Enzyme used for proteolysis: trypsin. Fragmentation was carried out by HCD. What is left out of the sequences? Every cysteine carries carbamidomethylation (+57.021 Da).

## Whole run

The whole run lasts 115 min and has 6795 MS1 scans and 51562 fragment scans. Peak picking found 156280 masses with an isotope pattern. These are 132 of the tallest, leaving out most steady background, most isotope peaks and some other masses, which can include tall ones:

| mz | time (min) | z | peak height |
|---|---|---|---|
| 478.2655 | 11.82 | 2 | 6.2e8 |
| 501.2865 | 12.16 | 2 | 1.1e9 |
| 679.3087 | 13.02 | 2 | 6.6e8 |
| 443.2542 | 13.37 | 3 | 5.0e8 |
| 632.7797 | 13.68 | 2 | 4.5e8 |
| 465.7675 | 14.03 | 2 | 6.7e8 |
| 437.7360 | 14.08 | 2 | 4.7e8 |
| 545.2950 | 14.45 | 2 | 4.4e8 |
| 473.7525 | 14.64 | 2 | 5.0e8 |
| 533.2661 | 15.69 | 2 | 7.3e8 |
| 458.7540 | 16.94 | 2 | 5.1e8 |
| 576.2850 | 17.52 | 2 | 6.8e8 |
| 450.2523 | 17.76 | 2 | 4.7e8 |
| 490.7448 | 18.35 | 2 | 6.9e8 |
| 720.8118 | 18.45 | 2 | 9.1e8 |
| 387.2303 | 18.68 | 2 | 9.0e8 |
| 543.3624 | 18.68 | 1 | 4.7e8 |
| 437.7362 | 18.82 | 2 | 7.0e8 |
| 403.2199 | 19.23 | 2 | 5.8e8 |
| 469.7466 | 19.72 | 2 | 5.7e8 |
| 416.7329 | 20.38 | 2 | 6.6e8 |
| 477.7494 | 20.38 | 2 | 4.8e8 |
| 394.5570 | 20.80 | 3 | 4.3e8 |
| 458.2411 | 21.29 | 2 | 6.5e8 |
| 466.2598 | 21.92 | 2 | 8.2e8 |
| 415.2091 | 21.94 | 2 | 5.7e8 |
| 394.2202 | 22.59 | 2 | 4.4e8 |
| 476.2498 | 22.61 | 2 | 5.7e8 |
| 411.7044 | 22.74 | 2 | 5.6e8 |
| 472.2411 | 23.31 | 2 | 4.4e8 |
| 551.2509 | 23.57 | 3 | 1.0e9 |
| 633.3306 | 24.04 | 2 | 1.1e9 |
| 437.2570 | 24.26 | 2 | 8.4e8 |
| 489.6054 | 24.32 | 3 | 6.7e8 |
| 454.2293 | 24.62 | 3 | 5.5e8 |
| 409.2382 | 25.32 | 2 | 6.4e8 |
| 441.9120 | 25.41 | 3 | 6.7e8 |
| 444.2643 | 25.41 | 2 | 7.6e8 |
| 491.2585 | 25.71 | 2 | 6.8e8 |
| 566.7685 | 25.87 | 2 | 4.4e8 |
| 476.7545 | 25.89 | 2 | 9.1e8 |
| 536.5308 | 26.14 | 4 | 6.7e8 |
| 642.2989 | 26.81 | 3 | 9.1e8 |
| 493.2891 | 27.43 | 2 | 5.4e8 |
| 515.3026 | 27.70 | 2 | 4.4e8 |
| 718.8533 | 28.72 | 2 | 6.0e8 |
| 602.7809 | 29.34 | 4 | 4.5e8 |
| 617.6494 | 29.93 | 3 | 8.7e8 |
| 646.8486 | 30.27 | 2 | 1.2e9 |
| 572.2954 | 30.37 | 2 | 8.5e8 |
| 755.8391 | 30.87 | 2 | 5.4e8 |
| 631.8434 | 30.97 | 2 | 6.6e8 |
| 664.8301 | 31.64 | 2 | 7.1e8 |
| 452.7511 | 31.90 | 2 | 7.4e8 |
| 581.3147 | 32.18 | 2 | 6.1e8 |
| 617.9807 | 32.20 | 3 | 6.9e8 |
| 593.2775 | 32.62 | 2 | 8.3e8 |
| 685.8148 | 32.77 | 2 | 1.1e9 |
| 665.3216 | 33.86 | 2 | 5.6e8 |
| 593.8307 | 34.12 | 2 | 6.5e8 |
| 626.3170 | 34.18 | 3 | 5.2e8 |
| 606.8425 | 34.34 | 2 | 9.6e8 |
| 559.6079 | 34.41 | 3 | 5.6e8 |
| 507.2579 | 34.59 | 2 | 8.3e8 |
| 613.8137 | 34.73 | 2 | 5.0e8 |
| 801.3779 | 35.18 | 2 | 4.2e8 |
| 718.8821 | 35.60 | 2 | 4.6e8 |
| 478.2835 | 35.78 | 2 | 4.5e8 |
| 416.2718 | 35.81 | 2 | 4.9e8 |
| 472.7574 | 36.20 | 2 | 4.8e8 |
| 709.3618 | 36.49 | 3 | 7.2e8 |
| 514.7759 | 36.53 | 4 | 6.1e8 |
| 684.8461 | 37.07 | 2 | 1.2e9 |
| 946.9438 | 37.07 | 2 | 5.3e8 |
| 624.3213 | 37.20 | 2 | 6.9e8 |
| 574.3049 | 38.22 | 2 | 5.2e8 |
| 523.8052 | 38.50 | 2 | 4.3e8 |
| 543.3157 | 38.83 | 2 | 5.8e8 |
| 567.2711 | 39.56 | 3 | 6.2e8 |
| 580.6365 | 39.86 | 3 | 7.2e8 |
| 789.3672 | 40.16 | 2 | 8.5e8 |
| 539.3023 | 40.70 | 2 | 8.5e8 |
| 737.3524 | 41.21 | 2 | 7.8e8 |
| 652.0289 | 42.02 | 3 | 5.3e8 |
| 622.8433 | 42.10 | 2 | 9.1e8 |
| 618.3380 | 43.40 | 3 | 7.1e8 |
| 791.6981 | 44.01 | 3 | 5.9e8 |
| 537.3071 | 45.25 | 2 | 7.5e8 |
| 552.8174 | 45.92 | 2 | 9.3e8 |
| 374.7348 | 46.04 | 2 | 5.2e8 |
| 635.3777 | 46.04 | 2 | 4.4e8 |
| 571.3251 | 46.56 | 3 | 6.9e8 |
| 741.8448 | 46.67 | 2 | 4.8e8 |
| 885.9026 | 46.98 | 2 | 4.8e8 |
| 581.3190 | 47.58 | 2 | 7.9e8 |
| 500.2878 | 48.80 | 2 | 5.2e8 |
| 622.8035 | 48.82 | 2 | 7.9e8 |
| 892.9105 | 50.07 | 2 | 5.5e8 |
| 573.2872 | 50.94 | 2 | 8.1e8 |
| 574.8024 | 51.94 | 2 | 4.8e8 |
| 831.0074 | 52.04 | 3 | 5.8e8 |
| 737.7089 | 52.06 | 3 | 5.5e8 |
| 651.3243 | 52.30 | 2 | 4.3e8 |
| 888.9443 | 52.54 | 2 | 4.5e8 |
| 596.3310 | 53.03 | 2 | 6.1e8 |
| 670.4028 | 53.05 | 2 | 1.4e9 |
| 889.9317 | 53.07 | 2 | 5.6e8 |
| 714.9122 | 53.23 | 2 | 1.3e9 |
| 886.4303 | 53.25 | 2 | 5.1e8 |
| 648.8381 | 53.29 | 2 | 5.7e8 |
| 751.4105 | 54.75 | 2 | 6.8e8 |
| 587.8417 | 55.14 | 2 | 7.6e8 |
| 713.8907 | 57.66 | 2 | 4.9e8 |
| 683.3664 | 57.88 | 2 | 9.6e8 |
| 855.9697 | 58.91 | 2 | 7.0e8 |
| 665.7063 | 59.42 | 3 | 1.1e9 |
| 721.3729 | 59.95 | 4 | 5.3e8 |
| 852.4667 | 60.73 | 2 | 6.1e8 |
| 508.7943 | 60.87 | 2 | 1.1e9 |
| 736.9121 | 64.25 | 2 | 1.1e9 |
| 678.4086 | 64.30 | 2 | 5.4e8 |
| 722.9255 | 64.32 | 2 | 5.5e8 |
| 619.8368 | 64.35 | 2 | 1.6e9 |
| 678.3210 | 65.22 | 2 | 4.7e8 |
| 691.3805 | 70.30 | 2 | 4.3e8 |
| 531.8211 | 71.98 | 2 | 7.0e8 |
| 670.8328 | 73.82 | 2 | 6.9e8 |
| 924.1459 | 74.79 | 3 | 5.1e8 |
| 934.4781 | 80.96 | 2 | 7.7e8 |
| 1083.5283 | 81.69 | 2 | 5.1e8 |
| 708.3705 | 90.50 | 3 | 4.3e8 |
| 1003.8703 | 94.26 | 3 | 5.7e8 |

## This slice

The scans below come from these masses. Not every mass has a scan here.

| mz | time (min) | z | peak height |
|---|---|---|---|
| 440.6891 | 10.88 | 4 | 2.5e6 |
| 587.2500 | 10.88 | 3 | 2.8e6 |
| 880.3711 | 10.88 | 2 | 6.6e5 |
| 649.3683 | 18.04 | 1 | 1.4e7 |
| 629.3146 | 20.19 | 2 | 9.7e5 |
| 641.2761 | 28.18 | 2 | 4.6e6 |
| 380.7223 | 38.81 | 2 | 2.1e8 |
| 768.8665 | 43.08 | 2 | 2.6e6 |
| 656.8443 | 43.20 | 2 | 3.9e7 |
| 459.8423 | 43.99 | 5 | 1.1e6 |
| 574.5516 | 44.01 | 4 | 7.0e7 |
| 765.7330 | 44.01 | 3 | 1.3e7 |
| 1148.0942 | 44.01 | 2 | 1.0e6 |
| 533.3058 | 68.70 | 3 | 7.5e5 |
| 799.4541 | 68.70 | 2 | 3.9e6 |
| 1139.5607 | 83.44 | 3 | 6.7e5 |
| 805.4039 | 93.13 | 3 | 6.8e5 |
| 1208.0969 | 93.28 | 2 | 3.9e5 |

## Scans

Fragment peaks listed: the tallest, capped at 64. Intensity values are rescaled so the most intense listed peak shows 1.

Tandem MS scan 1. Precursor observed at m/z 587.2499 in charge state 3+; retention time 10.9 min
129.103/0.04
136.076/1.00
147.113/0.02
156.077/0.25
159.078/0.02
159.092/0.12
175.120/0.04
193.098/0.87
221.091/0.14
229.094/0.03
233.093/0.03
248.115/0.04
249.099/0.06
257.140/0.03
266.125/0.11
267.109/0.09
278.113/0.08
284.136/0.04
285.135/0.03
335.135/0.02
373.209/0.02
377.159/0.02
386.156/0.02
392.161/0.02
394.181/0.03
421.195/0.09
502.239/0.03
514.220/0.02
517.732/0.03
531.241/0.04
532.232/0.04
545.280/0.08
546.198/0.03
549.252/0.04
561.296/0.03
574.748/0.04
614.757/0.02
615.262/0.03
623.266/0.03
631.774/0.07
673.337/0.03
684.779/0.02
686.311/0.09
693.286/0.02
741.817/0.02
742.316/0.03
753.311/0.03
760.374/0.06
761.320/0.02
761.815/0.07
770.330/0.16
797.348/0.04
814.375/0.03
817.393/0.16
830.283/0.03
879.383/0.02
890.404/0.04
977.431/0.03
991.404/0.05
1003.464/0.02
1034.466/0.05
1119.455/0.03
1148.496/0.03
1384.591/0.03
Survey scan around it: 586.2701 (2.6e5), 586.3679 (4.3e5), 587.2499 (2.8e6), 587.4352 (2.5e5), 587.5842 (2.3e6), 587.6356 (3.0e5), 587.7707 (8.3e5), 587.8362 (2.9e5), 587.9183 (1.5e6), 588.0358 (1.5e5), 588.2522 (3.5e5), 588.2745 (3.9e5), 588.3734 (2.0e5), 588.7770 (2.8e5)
Candidate: GYGGYNNGYQHQHQH - 0.99
Marked peaks: [(136.08, "Y immonium"), (156.08, "y1"), (193.10, "a2"), (221.09, "b2"), (229.09, "internal NN"), (266.13, "y2-18"), (267.11, "y2-17"), (278.11, "b3"), (284.14, "y2"), (335.14, "b4"), (394.18, "internal QHQ"), (421.20, "y3"), (517.73, "y8^2"), (531.24, "y4-18"), (532.23, "y4-17"), (549.25, "y4"), (574.75, "y9^2"), (623.27, "y10-17^2"), (631.77, "y10^2"), (686.31, "y5"), (741.82, "y12^2"), (742.32, "y12^2 iso1"), (761.82, "y13-17^2"), (770.33, "y13^2"), (797.35, "y6-17"), (814.38, "y6"), (977.43, "y7"), (1034.47, "y8"), (1148.50, "y9")]

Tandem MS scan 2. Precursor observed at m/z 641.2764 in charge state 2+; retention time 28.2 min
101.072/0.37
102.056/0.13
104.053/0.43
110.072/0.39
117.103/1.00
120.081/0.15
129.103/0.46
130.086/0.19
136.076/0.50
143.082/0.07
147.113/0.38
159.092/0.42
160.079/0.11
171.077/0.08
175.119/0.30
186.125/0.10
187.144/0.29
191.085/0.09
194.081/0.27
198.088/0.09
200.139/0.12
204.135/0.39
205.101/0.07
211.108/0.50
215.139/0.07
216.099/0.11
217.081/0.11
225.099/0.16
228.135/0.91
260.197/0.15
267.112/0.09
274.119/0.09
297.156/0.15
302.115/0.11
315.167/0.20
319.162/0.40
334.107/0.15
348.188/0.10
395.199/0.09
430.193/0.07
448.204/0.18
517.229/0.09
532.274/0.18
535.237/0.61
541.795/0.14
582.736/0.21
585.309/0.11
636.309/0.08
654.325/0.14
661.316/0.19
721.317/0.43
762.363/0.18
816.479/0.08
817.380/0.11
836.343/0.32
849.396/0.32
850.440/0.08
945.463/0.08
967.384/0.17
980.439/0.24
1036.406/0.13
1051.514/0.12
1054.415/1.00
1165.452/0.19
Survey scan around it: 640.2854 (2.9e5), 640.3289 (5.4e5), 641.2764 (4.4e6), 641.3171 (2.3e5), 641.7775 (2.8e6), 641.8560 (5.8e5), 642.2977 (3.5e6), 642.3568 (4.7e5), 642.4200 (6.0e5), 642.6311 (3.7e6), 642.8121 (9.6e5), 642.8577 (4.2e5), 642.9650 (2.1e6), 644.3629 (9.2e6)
Candidate: VQSMDWSEDGK - 0.99
Marked peaks: [(101.07, "Q immonium"), (102.06, "E immonium"), (104.05, "M immonium"), (129.10, "y1-18"), (130.09, "y1-17"), (147.11, "y1"), (159.09, "W immonium"), (186.13, "y2-18"), (198.09, "internal QS-18"), (200.14, "a2"), (204.14, "y2"), (211.11, "b2-17"), (216.10, "internal QS"), (217.08, "internal SE"), (228.14, "b2"), (274.12, "internal WS"), (297.16, "b3-18"), (302.12, "internal DW"), (315.17, "b3"), (319.16, "y3"), (334.11, "internal SMD"), (430.19, "y4-18"), (448.20, "y4"), (517.23, "y5-18"), (535.24, "y5"), (582.74, "y10-18^2"), (721.32, "y6"), (836.34, "y7"), (967.38, "y8"), (1036.41, "y9-18"), (1054.42, "y9"), (1165.45, "y10-17")]

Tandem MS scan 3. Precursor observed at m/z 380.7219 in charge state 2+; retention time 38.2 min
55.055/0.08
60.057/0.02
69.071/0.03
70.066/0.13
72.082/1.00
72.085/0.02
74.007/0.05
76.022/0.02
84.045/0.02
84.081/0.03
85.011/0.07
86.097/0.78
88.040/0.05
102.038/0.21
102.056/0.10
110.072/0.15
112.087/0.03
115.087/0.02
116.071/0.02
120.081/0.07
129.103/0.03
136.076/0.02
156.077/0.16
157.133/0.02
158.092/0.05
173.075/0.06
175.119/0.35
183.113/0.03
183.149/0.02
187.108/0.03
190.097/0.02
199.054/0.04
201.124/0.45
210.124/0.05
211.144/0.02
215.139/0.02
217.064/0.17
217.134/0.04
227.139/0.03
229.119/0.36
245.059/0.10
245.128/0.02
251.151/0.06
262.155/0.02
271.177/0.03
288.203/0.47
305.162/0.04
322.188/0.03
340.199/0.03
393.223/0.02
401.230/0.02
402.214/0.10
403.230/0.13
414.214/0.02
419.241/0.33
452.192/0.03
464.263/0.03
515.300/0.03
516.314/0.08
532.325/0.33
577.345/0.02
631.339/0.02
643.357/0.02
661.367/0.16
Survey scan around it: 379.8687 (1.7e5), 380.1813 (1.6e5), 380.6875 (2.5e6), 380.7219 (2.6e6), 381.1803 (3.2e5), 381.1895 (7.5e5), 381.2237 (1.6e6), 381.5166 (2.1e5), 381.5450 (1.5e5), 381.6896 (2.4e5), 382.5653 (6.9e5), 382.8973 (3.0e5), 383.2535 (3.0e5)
Candidate: unidentified

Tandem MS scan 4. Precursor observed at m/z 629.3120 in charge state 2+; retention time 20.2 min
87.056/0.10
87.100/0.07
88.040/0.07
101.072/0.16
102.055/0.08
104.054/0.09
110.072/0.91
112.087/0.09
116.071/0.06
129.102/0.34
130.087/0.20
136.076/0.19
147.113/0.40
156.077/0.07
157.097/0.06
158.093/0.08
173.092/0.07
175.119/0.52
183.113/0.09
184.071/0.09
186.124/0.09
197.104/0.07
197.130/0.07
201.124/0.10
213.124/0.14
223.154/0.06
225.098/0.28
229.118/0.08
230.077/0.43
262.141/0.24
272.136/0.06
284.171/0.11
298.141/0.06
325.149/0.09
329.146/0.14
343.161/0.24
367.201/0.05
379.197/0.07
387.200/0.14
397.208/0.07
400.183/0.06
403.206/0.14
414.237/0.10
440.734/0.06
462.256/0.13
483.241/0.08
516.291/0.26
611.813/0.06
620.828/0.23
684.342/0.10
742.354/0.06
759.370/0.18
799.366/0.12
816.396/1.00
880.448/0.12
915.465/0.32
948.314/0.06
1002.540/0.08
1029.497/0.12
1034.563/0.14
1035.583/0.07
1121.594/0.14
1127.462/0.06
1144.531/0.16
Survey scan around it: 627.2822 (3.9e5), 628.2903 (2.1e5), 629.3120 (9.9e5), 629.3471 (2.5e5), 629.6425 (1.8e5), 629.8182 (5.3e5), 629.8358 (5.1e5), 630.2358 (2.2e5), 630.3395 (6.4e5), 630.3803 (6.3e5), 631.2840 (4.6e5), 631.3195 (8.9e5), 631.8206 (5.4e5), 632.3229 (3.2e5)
Candidate: no peptide assigned

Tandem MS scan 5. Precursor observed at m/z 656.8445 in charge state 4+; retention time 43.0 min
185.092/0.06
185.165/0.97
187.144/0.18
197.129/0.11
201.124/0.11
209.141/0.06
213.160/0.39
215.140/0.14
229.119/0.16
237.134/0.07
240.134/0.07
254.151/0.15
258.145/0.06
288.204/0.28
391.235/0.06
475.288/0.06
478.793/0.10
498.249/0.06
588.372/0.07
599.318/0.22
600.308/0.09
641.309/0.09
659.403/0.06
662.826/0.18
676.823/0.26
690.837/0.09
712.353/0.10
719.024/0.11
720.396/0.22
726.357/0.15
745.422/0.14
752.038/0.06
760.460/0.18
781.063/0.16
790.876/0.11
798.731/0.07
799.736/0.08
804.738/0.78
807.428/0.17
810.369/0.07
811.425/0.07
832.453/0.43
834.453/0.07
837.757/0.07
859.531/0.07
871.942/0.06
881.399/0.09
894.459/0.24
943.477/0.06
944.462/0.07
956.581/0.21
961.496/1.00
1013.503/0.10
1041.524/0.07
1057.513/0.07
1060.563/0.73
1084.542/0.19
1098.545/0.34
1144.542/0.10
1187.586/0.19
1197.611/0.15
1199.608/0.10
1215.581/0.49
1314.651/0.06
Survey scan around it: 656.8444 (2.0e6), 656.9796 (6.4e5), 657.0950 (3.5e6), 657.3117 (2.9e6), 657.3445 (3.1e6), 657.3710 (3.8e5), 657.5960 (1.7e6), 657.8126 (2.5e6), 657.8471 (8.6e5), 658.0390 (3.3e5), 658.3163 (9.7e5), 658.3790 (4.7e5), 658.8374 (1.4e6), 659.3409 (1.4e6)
Candidate: LVASVEQRPSASAMHVESSIQELR - 0.99
Marked peaks: [(185.09, "internal PS"), (185.17, "a2"), (201.12, "internal SI"), (209.14, "internal HV-28"), (213.16, "b2"), (229.12, "internal VE"), (237.13, "internal HV"), (240.13, "internal VAS-18"), (258.15, "internal VAS"), (288.20, "y2"), (599.32, "y10^2"), (719.02, "y19^3"), (745.42, "y6"), (752.04, "y20^3"), (781.06, "y21^3"), (804.74, "y22^3"), (832.45, "y7"), (837.76, "y23^3"), (943.48, "y8-18"), (944.46, "y8-17"), (961.50, "y8"), (1013.50, "y18^2"), (1060.56, "y9"), (1197.61, "y10")]

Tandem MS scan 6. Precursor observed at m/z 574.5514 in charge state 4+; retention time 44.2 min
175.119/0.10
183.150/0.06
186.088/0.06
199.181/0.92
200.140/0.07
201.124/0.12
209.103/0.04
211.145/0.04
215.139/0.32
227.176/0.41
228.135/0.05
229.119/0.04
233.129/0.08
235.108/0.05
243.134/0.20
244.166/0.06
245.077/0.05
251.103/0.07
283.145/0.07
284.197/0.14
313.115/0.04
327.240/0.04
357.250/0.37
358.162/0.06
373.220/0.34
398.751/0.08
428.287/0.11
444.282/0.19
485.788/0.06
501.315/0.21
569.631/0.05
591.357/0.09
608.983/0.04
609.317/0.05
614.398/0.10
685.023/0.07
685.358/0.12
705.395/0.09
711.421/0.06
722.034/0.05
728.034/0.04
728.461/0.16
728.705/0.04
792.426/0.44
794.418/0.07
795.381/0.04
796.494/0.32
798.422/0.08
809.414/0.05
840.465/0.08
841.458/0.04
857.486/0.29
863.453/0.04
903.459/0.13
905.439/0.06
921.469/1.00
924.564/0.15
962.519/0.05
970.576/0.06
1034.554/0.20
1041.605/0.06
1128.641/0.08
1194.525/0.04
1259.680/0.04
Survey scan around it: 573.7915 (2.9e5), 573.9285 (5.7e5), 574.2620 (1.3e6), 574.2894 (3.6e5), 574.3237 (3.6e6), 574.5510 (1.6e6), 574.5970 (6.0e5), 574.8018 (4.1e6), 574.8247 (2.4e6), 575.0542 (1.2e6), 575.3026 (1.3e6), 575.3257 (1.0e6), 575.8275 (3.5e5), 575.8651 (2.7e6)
Candidate: IEDLTQHAQMSAIENLKPTR - 0.99
Marked peaks: [(175.12, "y1"), (215.14, "a2"), (243.13, "b2"), (358.16, "b3"), (373.22, "y3"), (485.79, "y8^2"), (501.32, "y4"), (608.98, "y16^3"), (609.32, "y16^3 iso1"), (614.40, "y5"), (685.02, "y18^3"), (685.36, "y18^3 iso1"), (711.42, "y6-17"), (728.03, "y19^3"), (798.42, "y14^2"), (840.47, "y7-17"), (857.49, "y7"), (970.58, "y8"), (1041.61, "y9"), (1128.64, "y10"), (1259.68, "y11")]
Probably mixed in: LLESNFSPLK/2 at m/z 574.32, with b2 227.18, y3 357.25, y4 444.28, y6 705.40, y7 792.43, y8 921.47, y9 1034.55

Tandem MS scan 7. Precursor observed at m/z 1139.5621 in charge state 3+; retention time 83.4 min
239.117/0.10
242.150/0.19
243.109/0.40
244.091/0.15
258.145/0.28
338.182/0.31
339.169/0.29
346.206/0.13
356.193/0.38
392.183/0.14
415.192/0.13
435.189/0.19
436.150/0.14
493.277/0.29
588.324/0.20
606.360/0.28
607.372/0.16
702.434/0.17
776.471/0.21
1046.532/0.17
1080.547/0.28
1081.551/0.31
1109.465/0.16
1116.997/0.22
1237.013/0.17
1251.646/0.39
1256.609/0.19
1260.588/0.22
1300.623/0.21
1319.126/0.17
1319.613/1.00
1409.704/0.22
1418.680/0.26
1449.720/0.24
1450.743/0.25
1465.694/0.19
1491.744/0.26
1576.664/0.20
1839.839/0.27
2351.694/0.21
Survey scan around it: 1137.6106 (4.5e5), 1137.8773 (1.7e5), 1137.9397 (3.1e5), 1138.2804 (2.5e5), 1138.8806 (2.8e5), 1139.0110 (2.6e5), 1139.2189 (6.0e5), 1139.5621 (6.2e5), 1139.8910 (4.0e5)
Candidate: QNLLQSVLWDQHLAGSMDNGGNMEAVLFAQK selected as M+2 - 0.45; else QNLLQSVLWDQHLAGSMDN(+0.98)GGNMEAVLFAQK selected as M+1 - 0.05
The 1 Da shift has two readings: isotope or deamidation.
Marked peaks for the first candidate: [(242.15, "internal LAG"), (243.11, "b2"), (258.15, "y2-17"), (338.18, "b3-18"), (339.17, "b3-17"), (346.21, "y3"), (356.19, "b3"), (493.28, "y4"), (606.36, "y5"), (776.47, "y7"), (1839.84, "y18")]

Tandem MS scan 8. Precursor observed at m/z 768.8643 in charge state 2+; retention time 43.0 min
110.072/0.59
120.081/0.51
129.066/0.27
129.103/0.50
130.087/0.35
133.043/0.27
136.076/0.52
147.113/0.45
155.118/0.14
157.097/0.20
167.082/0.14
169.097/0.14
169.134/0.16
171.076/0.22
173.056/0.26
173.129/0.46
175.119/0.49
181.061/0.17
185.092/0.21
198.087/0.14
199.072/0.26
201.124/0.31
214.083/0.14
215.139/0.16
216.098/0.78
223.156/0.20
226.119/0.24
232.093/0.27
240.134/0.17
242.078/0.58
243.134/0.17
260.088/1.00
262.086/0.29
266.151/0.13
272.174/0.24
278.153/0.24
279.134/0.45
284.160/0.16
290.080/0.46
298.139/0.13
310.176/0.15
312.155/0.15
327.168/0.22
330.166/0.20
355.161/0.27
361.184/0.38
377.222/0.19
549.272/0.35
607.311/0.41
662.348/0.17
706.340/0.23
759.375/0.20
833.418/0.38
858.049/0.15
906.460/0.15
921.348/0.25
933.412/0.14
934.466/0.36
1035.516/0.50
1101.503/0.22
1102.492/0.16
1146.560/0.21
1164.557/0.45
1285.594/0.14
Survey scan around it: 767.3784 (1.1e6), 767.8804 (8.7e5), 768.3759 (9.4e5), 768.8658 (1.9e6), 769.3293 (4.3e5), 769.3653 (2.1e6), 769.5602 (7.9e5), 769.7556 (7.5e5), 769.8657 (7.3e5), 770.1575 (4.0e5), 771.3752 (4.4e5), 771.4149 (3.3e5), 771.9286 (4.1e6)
Candidate: DGSIETTGNLGDVMK - 0.99
Marked peaks: [(129.10, "y1-18"), (130.09, "y1-17"), (147.11, "y1"), (173.06, "b2"), (232.09, "a3"), (242.08, "b3-18"), (260.09, "b3"), (278.15, "y2"), (312.16, "internal SIE-18"), (330.17, "internal SIE"), (355.16, "b4-18"), (377.22, "y3"), (549.27, "y5"), (662.35, "y6"), (759.38, "y7-17"), (833.42, "y8"), (934.47, "y9"), (1035.52, "y10"), (1164.56, "y11")]

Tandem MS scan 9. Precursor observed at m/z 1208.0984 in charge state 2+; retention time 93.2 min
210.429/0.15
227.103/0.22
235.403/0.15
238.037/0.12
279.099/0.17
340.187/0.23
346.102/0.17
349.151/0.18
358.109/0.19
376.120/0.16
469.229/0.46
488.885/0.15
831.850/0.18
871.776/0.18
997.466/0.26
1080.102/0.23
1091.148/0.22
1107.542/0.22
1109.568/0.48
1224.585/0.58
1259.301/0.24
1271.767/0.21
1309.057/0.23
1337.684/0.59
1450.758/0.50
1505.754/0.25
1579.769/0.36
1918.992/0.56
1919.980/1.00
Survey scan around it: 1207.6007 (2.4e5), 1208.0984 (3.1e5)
Candidate: GFGSFPELEILDLTYNNLSER selected as M+1 - 0.90
Marked peaks: [(340.19, "internal PEL"), (349.15, "b4"), (469.23, "internal PELE"), (1109.57, "y9"), (1224.59, "y10"), (1337.68, "y11"), (1450.76, "y12"), (1579.77, "y13"), (1918.99, "y16"), (1919.98, "y16 iso1")]

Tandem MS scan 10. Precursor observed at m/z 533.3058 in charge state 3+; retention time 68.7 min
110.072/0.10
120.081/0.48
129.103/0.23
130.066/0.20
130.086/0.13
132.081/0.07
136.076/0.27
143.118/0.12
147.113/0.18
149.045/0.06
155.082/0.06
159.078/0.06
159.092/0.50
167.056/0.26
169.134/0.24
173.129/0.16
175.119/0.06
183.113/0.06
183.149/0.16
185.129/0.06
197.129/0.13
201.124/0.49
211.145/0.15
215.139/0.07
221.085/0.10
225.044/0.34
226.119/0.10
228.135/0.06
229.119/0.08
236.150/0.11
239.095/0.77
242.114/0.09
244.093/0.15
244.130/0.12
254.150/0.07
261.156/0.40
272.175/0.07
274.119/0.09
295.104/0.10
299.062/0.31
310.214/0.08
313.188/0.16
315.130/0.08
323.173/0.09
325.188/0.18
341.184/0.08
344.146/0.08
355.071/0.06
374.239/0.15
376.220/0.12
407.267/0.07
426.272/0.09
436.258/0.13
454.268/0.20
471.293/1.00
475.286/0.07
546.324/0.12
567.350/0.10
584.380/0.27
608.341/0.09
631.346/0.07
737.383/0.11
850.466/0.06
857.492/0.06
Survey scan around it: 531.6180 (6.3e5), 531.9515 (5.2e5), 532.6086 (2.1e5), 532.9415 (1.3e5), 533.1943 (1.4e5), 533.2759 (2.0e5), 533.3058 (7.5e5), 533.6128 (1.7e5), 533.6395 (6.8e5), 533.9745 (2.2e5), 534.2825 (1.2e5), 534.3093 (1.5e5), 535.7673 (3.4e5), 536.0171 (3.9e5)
Candidate: SGPVLLSSSWLPLNK - 0.99
Marked peaks: [(129.10, "y1-18"), (130.09, "y1-17"), (147.11, "y1"), (159.09, "W immonium"), (236.15, "y4^2"), (242.11, "b3"), (244.13, "y2-17"), (254.15, "internal GPV"), (261.16, "y2"), (310.21, "internal PVL"), (313.19, "a4"), (323.17, "b4-18"), (325.19, "internal PLN"), (341.18, "b4"), (374.24, "y3"), (426.27, "a5"), (436.26, "b5-18"), (454.27, "b5"), (471.29, "y4"), (567.35, "b6"), (584.38, "y5"), (857.49, "y7")]

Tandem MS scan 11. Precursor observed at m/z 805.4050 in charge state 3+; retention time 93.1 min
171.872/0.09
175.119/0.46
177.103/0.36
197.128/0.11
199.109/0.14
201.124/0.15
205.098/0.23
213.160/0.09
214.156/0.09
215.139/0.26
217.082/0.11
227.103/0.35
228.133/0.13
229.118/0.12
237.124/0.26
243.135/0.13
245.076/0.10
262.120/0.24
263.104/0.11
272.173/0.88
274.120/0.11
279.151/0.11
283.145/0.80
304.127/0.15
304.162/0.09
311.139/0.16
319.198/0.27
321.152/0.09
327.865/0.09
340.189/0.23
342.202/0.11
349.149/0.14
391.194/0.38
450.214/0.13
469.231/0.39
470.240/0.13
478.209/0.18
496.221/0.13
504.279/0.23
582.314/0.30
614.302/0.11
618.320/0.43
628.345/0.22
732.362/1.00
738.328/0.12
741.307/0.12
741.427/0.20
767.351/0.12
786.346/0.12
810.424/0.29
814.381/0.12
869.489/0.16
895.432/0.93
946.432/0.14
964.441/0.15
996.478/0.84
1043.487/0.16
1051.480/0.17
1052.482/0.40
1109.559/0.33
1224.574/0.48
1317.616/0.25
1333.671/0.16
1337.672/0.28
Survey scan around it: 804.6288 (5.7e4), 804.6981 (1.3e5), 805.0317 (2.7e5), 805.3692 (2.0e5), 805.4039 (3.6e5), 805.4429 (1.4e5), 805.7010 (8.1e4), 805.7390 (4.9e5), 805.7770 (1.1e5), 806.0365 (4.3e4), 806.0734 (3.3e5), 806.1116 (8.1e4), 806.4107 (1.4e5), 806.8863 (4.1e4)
Candidate: GFGSFPELEILDLTYNNLSER - 0.99
Marked peaks: [(175.12, "y1"), (177.10, "a2"), (197.13, "internal LT-18"), (199.11, "internal PE-28"), (201.12, "internal LS"), (205.10, "b2"), (215.14, "internal LT"), (217.08, "internal SE"), (227.10, "internal PE"), (228.13, "internal NL"), (229.12, "internal LD"), (243.14, "internal EL"), (262.12, "b3"), (304.16, "y2"), (340.19, "internal PEL"), (342.20, "internal ILD"), (349.15, "b4"), (391.19, "y3"), (469.23, "internal PELE"), (478.21, "b5-18"), (496.22, "b5"), (504.28, "y4"), (582.31, "internal PELEI"), (618.32, "y5"), (732.36, "y6"), (895.43, "y7"), (946.43, "b9-18"), (964.44, "b9"), (996.48, "y8"), (1109.56, "y9"), (1224.57, "y10"), (1337.67, "y11")]

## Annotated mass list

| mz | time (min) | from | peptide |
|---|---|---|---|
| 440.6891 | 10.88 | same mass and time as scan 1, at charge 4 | GYGGYNNGYQHQHQH |
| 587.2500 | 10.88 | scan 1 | GYGGYNNGYQHQHQH |
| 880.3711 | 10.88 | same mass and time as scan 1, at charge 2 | GYGGYNNGYQHQHQH |
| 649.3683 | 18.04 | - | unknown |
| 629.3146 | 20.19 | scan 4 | unknown |
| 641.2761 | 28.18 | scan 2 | VQSMDWSEDGK |
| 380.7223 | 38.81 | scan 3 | unknown |
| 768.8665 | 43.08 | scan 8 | DGSIETTGNLGDVMK |
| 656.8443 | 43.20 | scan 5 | LVASVEQRPSASAMHVESSIQELR |
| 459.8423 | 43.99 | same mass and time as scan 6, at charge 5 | IEDLTQHAQMSAIENLKPTR |
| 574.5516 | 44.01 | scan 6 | IEDLTQHAQMSAIENLKPTR |
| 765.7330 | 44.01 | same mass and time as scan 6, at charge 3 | IEDLTQHAQMSAIENLKPTR |
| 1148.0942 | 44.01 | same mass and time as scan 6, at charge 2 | IEDLTQHAQMSAIENLKPTR |
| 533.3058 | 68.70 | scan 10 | SGPVLLSSSWLPLNK |
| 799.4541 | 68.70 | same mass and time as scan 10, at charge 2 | SGPVLLSSSWLPLNK |
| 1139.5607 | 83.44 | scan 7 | QNLLQSVLWDQHLAGSMDNGGNMEAVLFAQK selected as M+2 (only a guess) |
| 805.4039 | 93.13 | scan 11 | GFGSFPELEILDLTYNNLSER |
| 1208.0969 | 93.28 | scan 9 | GFGSFPELEILDLTYNNLSER selected as M+1 |